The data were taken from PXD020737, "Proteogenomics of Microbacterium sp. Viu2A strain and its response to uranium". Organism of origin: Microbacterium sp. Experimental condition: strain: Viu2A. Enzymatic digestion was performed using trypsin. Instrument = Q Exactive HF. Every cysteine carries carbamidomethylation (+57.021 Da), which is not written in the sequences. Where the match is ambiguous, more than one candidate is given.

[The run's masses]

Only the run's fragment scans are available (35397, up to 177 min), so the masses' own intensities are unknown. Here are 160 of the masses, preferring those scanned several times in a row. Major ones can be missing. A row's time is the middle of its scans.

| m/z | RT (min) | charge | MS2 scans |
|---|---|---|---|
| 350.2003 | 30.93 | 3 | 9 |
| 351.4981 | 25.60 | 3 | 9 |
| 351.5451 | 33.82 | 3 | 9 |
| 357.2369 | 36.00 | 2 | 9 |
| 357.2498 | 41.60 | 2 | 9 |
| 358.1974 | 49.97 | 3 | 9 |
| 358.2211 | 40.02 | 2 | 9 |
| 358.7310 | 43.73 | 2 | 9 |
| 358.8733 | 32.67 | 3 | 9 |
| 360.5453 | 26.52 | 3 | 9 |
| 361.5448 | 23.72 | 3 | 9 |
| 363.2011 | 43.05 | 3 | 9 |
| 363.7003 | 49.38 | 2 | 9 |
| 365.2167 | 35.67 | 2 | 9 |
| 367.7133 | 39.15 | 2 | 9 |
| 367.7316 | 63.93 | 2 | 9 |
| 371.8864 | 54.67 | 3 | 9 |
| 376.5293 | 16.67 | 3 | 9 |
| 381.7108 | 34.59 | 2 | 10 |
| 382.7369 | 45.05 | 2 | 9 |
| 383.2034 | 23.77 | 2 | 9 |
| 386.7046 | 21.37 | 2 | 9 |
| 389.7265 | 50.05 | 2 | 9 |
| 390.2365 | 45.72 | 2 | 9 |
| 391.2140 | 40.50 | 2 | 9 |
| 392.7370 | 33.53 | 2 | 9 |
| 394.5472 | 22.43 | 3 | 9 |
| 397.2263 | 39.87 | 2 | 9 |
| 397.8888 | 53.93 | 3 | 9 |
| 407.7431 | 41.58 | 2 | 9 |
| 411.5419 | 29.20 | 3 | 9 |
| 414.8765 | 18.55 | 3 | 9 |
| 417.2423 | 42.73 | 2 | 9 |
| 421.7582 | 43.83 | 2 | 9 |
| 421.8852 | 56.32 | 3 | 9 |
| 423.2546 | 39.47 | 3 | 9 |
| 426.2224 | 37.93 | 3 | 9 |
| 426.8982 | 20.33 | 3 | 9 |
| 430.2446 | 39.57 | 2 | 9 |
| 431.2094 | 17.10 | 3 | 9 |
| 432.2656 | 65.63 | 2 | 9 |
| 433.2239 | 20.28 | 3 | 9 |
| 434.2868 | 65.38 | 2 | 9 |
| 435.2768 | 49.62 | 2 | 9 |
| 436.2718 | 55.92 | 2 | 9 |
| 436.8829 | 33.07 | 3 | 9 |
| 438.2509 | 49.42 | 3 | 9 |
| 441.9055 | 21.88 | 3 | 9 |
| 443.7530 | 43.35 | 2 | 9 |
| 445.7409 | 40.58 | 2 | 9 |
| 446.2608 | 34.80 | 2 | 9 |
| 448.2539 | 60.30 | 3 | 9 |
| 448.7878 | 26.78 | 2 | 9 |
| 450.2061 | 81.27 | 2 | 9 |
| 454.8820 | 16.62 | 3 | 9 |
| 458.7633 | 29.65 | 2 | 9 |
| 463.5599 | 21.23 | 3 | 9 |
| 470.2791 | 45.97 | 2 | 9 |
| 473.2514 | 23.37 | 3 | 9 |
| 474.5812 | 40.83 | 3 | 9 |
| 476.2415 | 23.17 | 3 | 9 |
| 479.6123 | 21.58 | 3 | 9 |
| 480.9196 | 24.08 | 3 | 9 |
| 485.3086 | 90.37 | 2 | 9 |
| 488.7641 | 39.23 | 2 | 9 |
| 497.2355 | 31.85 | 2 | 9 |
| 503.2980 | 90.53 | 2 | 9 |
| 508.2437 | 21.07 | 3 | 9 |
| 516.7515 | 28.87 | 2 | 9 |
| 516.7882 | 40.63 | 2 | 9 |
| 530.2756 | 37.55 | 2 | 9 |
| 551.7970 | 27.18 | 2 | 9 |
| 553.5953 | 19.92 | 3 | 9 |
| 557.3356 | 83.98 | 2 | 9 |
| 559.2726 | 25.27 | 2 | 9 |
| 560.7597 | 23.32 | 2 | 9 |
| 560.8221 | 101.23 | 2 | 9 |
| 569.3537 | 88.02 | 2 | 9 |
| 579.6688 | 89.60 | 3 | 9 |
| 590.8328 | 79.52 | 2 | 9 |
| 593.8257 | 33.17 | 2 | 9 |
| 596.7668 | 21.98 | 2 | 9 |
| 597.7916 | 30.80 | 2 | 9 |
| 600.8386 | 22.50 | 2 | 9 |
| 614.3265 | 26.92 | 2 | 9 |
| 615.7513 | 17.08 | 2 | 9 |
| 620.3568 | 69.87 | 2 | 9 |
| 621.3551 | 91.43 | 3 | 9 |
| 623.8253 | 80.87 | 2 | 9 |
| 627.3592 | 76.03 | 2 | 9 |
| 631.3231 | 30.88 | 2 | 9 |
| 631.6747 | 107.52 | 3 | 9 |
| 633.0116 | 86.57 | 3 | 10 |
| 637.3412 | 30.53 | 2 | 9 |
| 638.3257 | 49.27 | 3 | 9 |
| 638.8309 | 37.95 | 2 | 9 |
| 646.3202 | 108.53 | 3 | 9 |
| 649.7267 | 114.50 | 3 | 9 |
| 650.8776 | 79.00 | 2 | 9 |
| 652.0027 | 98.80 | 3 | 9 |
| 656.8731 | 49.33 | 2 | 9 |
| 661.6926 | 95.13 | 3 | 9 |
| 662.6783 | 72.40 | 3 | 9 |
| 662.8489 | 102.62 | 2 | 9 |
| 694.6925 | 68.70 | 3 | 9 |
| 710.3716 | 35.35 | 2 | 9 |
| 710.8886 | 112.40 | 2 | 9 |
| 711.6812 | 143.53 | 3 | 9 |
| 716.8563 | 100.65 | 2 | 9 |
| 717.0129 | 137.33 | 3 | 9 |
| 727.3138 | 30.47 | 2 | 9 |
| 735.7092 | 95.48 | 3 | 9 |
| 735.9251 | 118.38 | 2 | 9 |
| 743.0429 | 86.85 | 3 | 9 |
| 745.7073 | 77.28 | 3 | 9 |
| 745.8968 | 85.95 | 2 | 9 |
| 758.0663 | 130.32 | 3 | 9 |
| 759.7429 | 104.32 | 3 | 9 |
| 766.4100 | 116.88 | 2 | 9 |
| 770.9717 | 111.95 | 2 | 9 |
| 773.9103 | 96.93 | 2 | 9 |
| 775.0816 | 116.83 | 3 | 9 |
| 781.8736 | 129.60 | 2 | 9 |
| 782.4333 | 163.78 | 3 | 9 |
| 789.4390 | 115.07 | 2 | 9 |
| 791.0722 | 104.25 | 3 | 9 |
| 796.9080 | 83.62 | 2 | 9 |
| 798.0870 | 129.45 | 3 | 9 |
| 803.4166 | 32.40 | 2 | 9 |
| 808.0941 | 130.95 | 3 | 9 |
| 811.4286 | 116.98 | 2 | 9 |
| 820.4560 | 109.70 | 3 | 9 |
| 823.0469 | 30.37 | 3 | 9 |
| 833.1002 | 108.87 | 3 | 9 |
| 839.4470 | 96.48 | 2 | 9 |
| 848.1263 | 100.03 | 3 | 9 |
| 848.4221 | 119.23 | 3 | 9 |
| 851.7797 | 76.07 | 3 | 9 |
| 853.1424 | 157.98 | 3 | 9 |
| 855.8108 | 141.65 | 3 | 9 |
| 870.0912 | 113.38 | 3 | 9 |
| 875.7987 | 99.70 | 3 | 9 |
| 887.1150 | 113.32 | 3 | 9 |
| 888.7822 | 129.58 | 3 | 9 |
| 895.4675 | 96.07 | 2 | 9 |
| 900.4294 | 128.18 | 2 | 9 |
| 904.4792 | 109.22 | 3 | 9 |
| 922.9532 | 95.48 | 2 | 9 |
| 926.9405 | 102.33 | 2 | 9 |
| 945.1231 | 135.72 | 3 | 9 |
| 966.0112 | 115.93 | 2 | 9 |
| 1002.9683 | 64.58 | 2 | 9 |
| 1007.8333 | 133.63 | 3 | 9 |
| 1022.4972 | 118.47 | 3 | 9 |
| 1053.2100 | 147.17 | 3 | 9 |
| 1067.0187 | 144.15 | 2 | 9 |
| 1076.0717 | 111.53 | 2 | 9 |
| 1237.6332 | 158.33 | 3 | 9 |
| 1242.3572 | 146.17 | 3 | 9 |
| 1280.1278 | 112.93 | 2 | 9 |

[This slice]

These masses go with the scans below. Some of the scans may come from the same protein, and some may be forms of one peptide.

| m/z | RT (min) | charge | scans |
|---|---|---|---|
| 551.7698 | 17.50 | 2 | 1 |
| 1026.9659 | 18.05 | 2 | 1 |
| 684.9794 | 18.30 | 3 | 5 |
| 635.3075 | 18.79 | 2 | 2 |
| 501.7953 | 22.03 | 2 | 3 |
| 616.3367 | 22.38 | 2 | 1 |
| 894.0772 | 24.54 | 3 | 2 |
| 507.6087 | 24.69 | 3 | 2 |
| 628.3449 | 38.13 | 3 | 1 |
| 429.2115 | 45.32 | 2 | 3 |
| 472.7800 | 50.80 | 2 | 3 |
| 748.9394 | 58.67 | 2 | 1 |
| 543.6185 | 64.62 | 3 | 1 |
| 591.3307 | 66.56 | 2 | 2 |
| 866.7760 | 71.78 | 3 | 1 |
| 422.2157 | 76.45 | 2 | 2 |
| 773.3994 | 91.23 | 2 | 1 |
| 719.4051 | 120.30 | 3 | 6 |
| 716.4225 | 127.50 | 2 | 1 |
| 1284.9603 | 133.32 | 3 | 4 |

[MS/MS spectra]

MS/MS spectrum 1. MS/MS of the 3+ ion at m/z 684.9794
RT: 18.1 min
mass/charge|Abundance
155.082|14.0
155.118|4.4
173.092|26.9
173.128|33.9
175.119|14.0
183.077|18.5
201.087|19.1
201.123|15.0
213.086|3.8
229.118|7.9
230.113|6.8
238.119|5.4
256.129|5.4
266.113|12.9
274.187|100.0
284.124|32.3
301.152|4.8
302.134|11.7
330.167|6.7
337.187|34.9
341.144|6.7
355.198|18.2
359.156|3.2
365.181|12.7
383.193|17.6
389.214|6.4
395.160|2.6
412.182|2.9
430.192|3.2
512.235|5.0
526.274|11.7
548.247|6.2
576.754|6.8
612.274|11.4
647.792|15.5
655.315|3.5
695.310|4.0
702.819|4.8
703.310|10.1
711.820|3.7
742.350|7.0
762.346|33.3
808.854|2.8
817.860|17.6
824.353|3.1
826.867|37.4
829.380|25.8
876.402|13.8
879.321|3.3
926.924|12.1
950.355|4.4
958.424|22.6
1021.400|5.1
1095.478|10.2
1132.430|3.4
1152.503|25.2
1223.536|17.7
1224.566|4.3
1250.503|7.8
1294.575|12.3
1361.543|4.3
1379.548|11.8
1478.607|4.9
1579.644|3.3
Fragment matches: 175.119 [y1 +R], 274.187 [y2 +V], 389.214 [y3 +D], 526.274 [y4 +H], 655.315 [y5 +E], 742.350 [y6 +S], 829.380 [y7 +S], 958.424 [y8 +E], 1095.478 [y9 +H], 1152.503 [y10 +G], 576.754 [y10²⁺], 1223.536 [y11 +A], 612.274 [y11²⁺], 1294.575 [y12 +A], 647.792 [y12²⁺], 711.820 [y13²⁺ +Q], 762.346 [y14²⁺ +T], 826.867 [y15²⁺ +E], 876.402 [y16²⁺ +V], 926.924 [y17²⁺ +T], 201.087 [b2 +EA], 302.134 [b3 +T], 702.819 [y13-H2O²⁺], 703.310 [y13-NH3²⁺], 817.860 [y15-H2O²⁺], 183.077 [b2-H2O], 284.124 [b3-H2O], 383.193 [b4-H2O], 512.235 [b5-H2O], 824.353 [b16-NH3²⁺], 173.092 [a2], 173.128 [int. TV-CO], 201.123 [int. TV], 229.118 [int. VE], 230.113 [int. TQ], 301.152 [int. TQA], 330.167 [int. TVE], 341.144 [int. ETQ-H2O], 359.156 [int. ETQ], 430.192 [int. ETQA]
Proposed peptides:
* EATVETQAAGHESSEHDVR 99%
Protein: Small ribosomal subunit protein uS17 (rpsQ, A0AAD3ZZC7, Microbacterium maritypicum)

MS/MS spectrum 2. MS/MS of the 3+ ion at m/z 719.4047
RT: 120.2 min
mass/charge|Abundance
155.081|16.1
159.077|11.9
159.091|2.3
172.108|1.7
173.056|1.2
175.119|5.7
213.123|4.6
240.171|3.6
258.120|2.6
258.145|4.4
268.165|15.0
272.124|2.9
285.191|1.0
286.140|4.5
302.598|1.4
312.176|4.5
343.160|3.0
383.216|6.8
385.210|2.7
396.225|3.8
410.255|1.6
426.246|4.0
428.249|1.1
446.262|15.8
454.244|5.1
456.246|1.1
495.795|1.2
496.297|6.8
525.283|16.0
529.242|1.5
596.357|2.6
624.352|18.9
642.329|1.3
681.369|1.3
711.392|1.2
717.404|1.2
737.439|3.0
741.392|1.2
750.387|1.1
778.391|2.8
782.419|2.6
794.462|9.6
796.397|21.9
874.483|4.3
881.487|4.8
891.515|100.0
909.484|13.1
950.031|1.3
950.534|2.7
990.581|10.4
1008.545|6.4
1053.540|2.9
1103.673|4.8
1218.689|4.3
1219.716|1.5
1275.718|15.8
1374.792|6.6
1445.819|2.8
Fragment matches: 175.119 [y1 +R], 312.176 [y2 +H], 383.216 [y3 +A], 496.297 [y4 +L], 624.352 [y5 +Q], 737.439 [y6 +L], 794.462 [y7 +G], 891.515 [y8 +P], 446.262 [y8²⁺], 990.581 [y9 +V], 495.795 [y9²⁺], 1103.673 [y10 +I], 1218.689 [y11 +D], 1275.718 [y12 +G], 1374.792 [y13 +V], 1445.819 [y14 +A], 950.031 [y18²⁺], 159.077 [b2 +TG], 258.145 [b3 +V], 782.419 [b8], 881.487 [b9 +V], 1053.540 [b11 +GD], 874.483 [y8-NH3], 155.081 [int. PG], 173.056 [int. GD], 268.165 [int. PGL], 272.124 [int. VGD], 286.140 [int. GDI], 343.160 [int. AVGD], 385.210 [int. VGDI], 396.225 [int. PGLQ], 454.244 [int. PGLW], 525.283 [int. PGLWA], 159.091 [W immonium], 950.534 [y18²⁺ M+1]
Proposed peptides:
* TGVPGLWAVGDIVPGLQLAHR 99%
Protein: Dihydrolipoyl dehydrogenase (pdhD, A0A4Y4B627, Microbacterium maritypicum)

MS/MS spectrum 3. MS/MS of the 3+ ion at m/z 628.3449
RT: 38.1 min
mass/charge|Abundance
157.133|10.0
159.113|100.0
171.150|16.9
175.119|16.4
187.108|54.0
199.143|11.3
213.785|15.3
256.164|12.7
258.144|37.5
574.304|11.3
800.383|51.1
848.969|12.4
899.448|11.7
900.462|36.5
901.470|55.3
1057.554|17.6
Fragment matches: 175.119 [y1 +R], 800.383 [y7], 899.448 [y8 +V], 848.969 [y15²⁺], 187.108 [b2 +SV], 258.144 [b3 +A], 159.113 [a2]
Proposed peptides:
* SVALIEKDKVGGTCLHR 90%
Protein: Dihydrolipoyl dehydrogenase (pdhD, A0A4Y4B627, Microbacterium maritypicum)

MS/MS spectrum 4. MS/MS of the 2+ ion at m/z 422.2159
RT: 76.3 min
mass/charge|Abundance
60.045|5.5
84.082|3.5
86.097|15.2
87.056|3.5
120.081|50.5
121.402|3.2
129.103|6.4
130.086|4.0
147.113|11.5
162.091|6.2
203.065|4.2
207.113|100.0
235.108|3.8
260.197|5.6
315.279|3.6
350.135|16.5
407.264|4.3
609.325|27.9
Fragment matches: 147.113 [y1 +K], 260.197 [y2 +L], 407.264 [y3 +F], 609.325 [y5 +SD], 235.108 [b2 +SF], 129.103 [y1-H2O], 130.086 [y1-NH3], 60.045 [a1], 207.113 [a2], 203.065 [int. SD], 350.135 [int. FSD], 84.082 [K-NH3 immonium], 86.097 [L/I immonium], 120.081 [F immonium]
Proposed peptides:
* SFSDFLK 99%
Protein: NYN domain-containing protein (NMQ05_12835, A0ACD4B345, Microbacterium maritypicum)

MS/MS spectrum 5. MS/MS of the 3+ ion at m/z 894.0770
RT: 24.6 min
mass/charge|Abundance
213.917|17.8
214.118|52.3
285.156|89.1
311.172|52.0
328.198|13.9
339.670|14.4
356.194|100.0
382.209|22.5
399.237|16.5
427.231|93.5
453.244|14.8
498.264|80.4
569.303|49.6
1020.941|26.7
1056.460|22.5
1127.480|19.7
Fragment matches: 1020.941 [y24²⁺], 1056.460 [y25²⁺ +A], 1127.480 [y27²⁺ +AA], 214.118 [b3 +AAA], 285.156 [b4 +A], 356.194 [b5 +A], 427.231 [b6 +A], 498.264 [b7 +A], 569.303 [b8 +A], 328.198 [a5], 399.237 [a6]
Proposed peptides:
* AAAAAAAAAGGGGGGGGGSQGSGGWCRPHGGGK 60%
Protein: Peptidoglycan DD-metalloendopeptidase family protein (NMQ05_02825, A0ACD4B860, Microbacterium maritypicum), if the peptide is right

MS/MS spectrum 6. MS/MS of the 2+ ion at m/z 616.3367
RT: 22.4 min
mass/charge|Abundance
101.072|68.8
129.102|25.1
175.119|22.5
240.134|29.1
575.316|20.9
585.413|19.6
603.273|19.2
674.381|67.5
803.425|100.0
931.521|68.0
Fragment matches: 175.119 [y1 +R], 575.316 [y5], 674.381 [y6 +V], 803.425 [y7 +E], 931.521 [y8 +K], 101.072 [Q immonium]
Proposed peptides:
* TAQKEVSALER 99%
Protein: ABC-F family ATP-binding cassette domain-containing protein (F6W70_14875, A0AAD3X217, Microbacterium maritypicum)

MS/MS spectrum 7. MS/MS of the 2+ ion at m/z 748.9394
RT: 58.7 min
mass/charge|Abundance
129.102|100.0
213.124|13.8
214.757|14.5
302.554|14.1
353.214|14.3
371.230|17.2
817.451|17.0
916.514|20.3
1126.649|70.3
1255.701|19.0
Fragment matches: 817.451 [y8], 916.514 [y9 +V], 1126.649 [y11 +PI], 1255.701 [y12 +E], 371.230 [b3 +KIE], 129.102 [y1-H2O], 353.214 [b3-H2O]
Proposed peptides:
* KIEPIVLETANAAK 90%
Protein: Ribosome-binding ATPase YchF (ychF, A0AAD3X3V4, Microbacterium maritypicum)

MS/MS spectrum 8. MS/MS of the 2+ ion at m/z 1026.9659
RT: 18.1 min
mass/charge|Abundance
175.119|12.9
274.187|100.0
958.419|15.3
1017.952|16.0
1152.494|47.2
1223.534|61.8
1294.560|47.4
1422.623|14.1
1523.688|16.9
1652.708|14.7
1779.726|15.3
Same neutral mass as scan 1, at another charge and at about the same time. Recurring here: scan 1's y1, y2, y8, y10, y11 and y12.
Fragment matches: 175.119 [y1 +R], 274.187 [y2 +V], 958.419 [y8], 1152.494 [y10 +GH], 1223.534 [y11 +A], 1294.560 [y12 +A], 1422.623 [y13 +Q], 1523.688 [y14 +T], 1652.708 [y15 +E], 1779.726 [b17], 1017.952 [precursor-H2O²⁺]
Proposed peptides:
* EATVETQAAGHESSEHDVR 99%
Protein: Small ribosomal subunit protein uS17 (rpsQ, A0AAD3ZZC7, Microbacterium maritypicum)

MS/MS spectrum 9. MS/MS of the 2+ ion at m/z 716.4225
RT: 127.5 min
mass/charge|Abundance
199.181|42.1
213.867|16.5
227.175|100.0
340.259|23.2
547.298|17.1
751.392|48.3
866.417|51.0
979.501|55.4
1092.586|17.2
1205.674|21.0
Fragment matches: 547.298 [y4], 751.392 [y6 +GF], 866.417 [y7 +D], 979.501 [y8 +I], 1092.586 [y9 +L], 1205.674 [y10 +L], 227.175 [b2 +IL], 340.259 [b3 +L], 199.181 [a2]
Proposed peptides:
* ILLLIDGFPQFR 99%
Protein: Cell division protein FtsK (MLI01_16240, A0A4Y4B7H6, Microbacterium maritypicum)

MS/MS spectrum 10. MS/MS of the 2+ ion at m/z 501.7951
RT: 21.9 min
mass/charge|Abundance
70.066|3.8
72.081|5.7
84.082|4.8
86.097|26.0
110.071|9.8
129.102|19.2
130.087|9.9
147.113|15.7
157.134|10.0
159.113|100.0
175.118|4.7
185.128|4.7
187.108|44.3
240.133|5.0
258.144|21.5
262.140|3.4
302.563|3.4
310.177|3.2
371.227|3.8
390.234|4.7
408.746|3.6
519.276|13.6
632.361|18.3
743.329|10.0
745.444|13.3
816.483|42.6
Compared with scan 3, the neutral mass is about 880.44 Da lighter. The peaks in common include that scan's b2 and b3. Moved by the same mass, divided by the ion's charge: scan 3's y15²⁺ to 408.746 (y7²⁺ here).
Fragment matches: 147.113 [y1 +K], 262.140 [y2 +D], 390.234 [y3 +K], 519.276 [y4 +E], 632.361 [y5 +I], 745.444 [y6 +L], 816.483 [y7 +A], 408.746 [y7²⁺], 187.108 [b2 +SV], 258.144 [b3 +A], 371.227 [b4 +L], 129.102 [y1-H2O], 130.087 [y1-NH3], 240.133 [b3-H2O], 159.113 [a2], 157.134 [int. AL-CO], 185.128 [int. AL], 72.081 [V immonium], 84.082 [K-NH3 immonium], 86.097 [L/I immonium]
Proposed peptides:
* SVALIEKDK 99%
Protein: Dihydrolipoyl dehydrogenase (pdhD, A0A4Y4B627, Microbacterium maritypicum)

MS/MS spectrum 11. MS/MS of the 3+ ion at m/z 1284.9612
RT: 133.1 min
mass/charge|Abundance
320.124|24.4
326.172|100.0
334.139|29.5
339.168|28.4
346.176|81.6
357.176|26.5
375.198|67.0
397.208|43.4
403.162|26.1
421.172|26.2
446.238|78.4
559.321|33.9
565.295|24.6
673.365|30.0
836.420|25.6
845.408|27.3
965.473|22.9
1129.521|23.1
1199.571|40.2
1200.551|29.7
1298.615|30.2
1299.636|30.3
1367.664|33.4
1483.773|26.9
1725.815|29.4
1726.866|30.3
Fragment matches: 375.198 [y4], 446.238 [y5 +A], 559.321 [y6 +L], 673.365 [y7 +N], 836.420 [y8 +Y], 965.473 [y9 +E], 1199.571 [y11 +AY], 1298.615 [y12 +V], 1725.815 [y17], 346.176 [b3-H2O], 845.408 [b8-H2O], 326.172 [int. PEV], 397.208 [int. PEVA]
Proposed peptides:
* VTYSSPEVASVGVTEAAAAAEHGADAIVAYEYNLAGNGK 60%
Protein: Dihydrolipoyl dehydrogenase (pdhD, A0A4Y4B627, Microbacterium maritypicum), if the peptide is right

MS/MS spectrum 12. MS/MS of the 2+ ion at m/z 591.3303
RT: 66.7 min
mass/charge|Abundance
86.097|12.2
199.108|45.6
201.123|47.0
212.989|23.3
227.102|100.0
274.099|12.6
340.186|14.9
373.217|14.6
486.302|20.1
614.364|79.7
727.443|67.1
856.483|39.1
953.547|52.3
Fragment matches: 373.217 [y3 +PTR], 486.302 [y4 +L], 614.364 [y6 +GA], 727.443 [y7 +I], 856.483 [y8 +E], 953.547 [y9 +P], 201.123 [a2], 199.108 [int. PT], 227.102 [int. PE], 340.186 [int. PEI], 86.097 [L/I immonium]
Proposed peptides:
* EVPEIGALPTR 99%
Protein: Cell division protein FtsK (MLI01_16240, A0A4Y4B7H6, Microbacterium maritypicum)

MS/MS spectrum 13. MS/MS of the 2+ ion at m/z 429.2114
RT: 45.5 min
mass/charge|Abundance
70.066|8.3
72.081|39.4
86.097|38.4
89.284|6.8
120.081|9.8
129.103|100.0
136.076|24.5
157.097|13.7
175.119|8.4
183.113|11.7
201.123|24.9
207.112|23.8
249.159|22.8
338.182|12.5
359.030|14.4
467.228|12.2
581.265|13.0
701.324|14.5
Fragment matches: 175.119 [y1 +R], 338.182 [y2 +Y], 467.228 [y3 +E], 701.324 [y5 +SF], 157.097 [b2 +GV], 129.103 [a2], 72.081 [V immonium], 120.081 [F immonium], 136.076 [Y immonium]
Proposed peptides:
* GVSFEYR 95%
Protein: Cytochrome C oxidase assembly protein (NS220_14345, A0A147EU93, Microbacterium testaceum)

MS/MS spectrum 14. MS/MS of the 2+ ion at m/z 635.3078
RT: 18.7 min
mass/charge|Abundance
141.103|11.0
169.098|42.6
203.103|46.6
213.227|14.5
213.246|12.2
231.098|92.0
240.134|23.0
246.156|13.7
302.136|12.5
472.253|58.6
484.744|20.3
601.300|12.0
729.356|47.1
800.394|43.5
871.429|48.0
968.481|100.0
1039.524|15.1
Fragment matches: 246.156 [y2 +AR], 472.253 [y4 +PE], 601.300 [y5 +E], 729.356 [y6 +Q], 800.394 [y7 +A], 871.429 [y8 +A], 968.481 [y9 +P], 484.744 [y9²⁺], 1039.524 [y10 +A], 231.098 [b2 +TE], 302.136 [b3 +A], 203.103 [a2], 141.103 [int. AP-CO], 169.098 [int. AP], 240.134 [int. APA]
Proposed peptides:
* TEAPAAQEPEAR 99%
Protein: Histidinol dehydrogenase (PWF71_11040, A0AAJ5SHI7, Microbacterium maritypicum)

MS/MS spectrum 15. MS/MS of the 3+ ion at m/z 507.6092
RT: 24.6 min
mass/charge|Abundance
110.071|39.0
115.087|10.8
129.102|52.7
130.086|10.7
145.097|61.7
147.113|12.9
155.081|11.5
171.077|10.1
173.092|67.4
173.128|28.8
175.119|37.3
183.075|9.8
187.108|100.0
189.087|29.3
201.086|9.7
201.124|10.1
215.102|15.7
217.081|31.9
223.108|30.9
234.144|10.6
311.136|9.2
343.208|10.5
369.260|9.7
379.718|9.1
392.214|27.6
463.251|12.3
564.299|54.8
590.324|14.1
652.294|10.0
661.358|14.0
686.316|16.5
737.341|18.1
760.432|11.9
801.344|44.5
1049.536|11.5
Fragment matches: no ion series assigned
Proposed peptides: no reliable match

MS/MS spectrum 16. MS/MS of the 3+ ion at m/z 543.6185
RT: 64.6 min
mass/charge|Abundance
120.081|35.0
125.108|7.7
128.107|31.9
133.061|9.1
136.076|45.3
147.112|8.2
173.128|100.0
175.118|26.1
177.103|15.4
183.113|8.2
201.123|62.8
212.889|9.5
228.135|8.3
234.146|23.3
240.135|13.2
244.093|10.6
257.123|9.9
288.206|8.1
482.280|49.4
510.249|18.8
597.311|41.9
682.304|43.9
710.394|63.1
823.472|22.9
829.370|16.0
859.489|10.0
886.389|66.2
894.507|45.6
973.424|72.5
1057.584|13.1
Fragment matches: 175.118 [y1 +R], 288.206 [y2 +L], 482.280 [y4 +GH], 597.311 [y5 +D], 710.394 [y6 +L], 823.472 [y7 +I], 894.507 [y8 +A], 1057.584 [y9 +Y], 201.123 [b2 +VT], 183.113 [b2-H2O], 173.128 [a2], 244.093 [int. DQ], 257.123 [int. QQ], 136.076 [Y immonium]
Proposed peptides:
* VTDQQYAILDGHLR 99%
Protein: ABC-F family ATP-binding cassette domain-containing protein (F6W70_14875, A0AAD3X217, Microbacterium maritypicum)
Probable co-eluting peptide: LSGFGDFESK (2+, m/z 543.76): 147.112 [y1], 234.146 [y2], 682.304 [y6], 829.370 [y7], 886.389 [y8], 973.424 [y9]

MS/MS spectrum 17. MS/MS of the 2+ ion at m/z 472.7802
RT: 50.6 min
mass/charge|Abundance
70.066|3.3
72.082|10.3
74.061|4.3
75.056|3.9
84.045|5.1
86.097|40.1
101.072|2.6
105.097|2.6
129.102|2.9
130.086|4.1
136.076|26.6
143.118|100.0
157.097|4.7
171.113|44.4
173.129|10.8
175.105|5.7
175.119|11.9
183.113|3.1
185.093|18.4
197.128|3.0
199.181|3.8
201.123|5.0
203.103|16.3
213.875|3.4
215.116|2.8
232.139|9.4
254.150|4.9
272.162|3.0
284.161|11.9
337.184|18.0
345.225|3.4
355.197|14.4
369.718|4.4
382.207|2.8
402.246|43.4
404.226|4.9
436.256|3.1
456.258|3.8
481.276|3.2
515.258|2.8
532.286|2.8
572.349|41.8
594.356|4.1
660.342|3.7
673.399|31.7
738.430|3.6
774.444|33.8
Fragment matches: 175.119 [y1 +R], 232.139 [y2 +G], 345.225 [y3 +L], 402.246 [y4 +G], 572.349 [y6 +VA], 673.399 [y7 +T], 774.444 [y8 +T], 171.113 [b2 +GI], 272.162 [b3 +T], 215.116 [y2-NH3], 456.258 [y5-NH3], 254.150 [b3-H2O], 355.197 [b4-H2O], 143.118 [a2], 173.129 [int. TV-CO], 183.113 [int. TV-H2O], 185.093 [int. TT-H2O], 201.123 [int. TV], 203.103 [int. TT], 72.082 [V immonium], 74.061 [T immonium], 86.097 [L/I immonium]
Proposed peptides:
* GITTVAGLGR 99%
Protein: a variant or close relative of Dihydrolipoyl dehydrogenase (pdhD, A0A4Y4B627, Microbacterium maritypicum)
Probable co-eluting peptide: VPVNALYGAQTQR (3+, m/z 472.92): 197.128 [b2], 404.226 [y3], 481.276 [b5], 532.286 [y4], 660.342 [y6]

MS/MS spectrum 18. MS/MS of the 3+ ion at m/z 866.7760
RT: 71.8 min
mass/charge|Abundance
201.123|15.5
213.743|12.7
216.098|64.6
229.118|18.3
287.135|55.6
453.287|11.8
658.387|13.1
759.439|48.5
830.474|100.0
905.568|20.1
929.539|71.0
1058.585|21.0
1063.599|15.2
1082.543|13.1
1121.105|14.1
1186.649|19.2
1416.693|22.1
Fragment matches: 658.387 [y5], 759.439 [y6 +T], 830.474 [y7 +A], 929.539 [y8 +V], 1058.585 [y9 +E], 1186.649 [y10 +Q], 1416.693 [y12 +DD], 229.118 [b2 +VE], 1082.543 [b9], 287.135 [y2-NH3], 201.123 [a2]
Proposed peptides:
* VEEPRVEDKVDDQEVATQLLER at M+1 90%
Protein: NYN domain-containing protein (NMQ05_12835, A0ACD4B345, Microbacterium maritypicum)

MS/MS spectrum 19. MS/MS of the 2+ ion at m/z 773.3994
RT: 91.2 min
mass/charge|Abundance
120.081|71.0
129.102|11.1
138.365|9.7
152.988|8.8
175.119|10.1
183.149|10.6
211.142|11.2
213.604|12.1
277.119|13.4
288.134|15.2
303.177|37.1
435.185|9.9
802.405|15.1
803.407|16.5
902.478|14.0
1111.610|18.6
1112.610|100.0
Fragment matches: 175.119 [y1 +R], 303.177 [y2 +Q], 802.405 [y7], 1111.610 [y10 +PLV], 435.185 [b4], 288.134 [b3-H2O], 183.149 [int. PL-CO], 211.142 [int. PL], 277.119 [int. FE], 120.081 [F immonium]
Proposed peptides:
* ASFEPLVLAEADQR 90%
Protein: Alcohol dehydrogenase catalytic domain-containing protein (F6W70_09440, A0AAD3X5D6, Microbacterium maritypicum)

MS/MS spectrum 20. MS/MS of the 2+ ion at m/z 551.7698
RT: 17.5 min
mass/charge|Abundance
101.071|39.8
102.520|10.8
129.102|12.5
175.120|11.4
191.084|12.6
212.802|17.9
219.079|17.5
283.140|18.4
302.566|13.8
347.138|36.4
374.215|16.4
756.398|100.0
Fragment matches: 175.120 [y1 +R], 374.215 [y4 +GAA], 756.398 [y8], 219.079 [b2 +M[Oxidation]A], 347.138 [b3 +Q], 283.140 [b3-CH4SO], 191.084 [a2], 101.071 [Q immonium]
Proposed peptides:
* M[Oxidation]AQPAVDGAAR 90%
Protein: AI-2E family transporter (F6W70_05150, A0AAD4A0B3, Microbacterium maritypicum)

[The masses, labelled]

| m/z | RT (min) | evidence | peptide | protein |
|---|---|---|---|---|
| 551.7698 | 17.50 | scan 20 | M[Oxidation]AQPAVDGAAR | AI-2E family transporter (A0AAD4A0B3) |
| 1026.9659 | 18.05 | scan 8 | EATVETQAAGHESSEHDVR | rpsQ |
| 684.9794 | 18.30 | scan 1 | EATVETQAAGHESSEHDVR | rpsQ |
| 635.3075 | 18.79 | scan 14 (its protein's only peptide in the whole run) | TEAPAAQEPEAR | Histidinol dehydrogenase (A0AAJ5SHI7) (rests on one peptide) |
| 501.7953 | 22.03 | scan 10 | SVALIEKDK | pdhD |
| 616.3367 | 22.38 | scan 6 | TAQKEVSALER | ABC-F family ATP-binding cassette domain-containing protein (A0AAD3X217) |
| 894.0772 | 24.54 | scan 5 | AAAAAAAAAGGGGGGGGGSQGSGGWCRPHGGGK (uncertain) | Peptidoglycan DD-metalloendopeptidase family protein (A0ACD4B860), if the peptide is right |
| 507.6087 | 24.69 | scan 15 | unassigned | - |
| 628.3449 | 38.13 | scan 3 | SVALIEKDKVGGTCLHR | pdhD |
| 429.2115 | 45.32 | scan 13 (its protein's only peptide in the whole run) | GVSFEYR | Cytochrome C oxidase assembly protein (A0A147EU93) (rests on one peptide) |
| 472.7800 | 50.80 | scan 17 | GITTVAGLGR | a variant or close relative of pdhD |
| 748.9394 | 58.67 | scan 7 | KIEPIVLETANAAK | ychF |
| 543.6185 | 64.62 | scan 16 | VTDQQYAILDGHLR | ABC-F family ATP-binding cassette domain-containing protein (A0AAD3X217) |
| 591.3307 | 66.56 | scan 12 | EVPEIGALPTR | Cell division protein FtsK (A0A4Y4B7H6) |
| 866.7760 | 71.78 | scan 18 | VEEPRVEDKVDDQEVATQLLER at M+1 | NYN domain-containing protein (A0ACD4B345) |
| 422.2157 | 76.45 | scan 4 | SFSDFLK | NYN domain-containing protein (A0ACD4B345) |
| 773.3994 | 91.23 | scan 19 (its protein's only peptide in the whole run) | ASFEPLVLAEADQR | Alcohol dehydrogenase catalytic domain-containing protein (A0AAD3X5D6) (rests on one peptide) |
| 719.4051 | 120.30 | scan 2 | TGVPGLWAVGDIVPGLQLAHR | pdhD |
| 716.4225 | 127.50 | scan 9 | ILLLIDGFPQFR | Cell division protein FtsK (A0A4Y4B7H6) |
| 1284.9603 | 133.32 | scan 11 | VTYSSPEVASVGVTEAAAAAEHGADAIVAYEYNLAGNGK (uncertain) | pdhD, if the peptide is right |

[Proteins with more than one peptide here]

- Scans 2, 3, 10 and 17: 4 peptides of Dihydrolipoyl dehydrogenase (pdhD, A0A4Y4B627, Microbacterium maritypicum) or of its close relatives. Scan 11 may belong here too.
- Scans 4 and 18: 2 peptides of NYN domain-containing protein (NMQ05_12835, A0ACD4B345, Microbacterium maritypicum). These scans cover residues 241-262 and 302-308 of its 332 residues.
- Scans 6 and 16: 2 peptides of ABC-F family ATP-binding cassette domain-containing protein (F6W70_14875, A0AAD3X217, Microbacterium maritypicum). These scans cover residues 481-494 and 541-551 of its 607 residues.
- Scans 9 and 12: 2 peptides of Cell division protein FtsK (MLI01_16240, A0A4Y4B7H6, Microbacterium maritypicum). These scans cover residues 1141-1152 and 1272-1282 of its 1499 residues.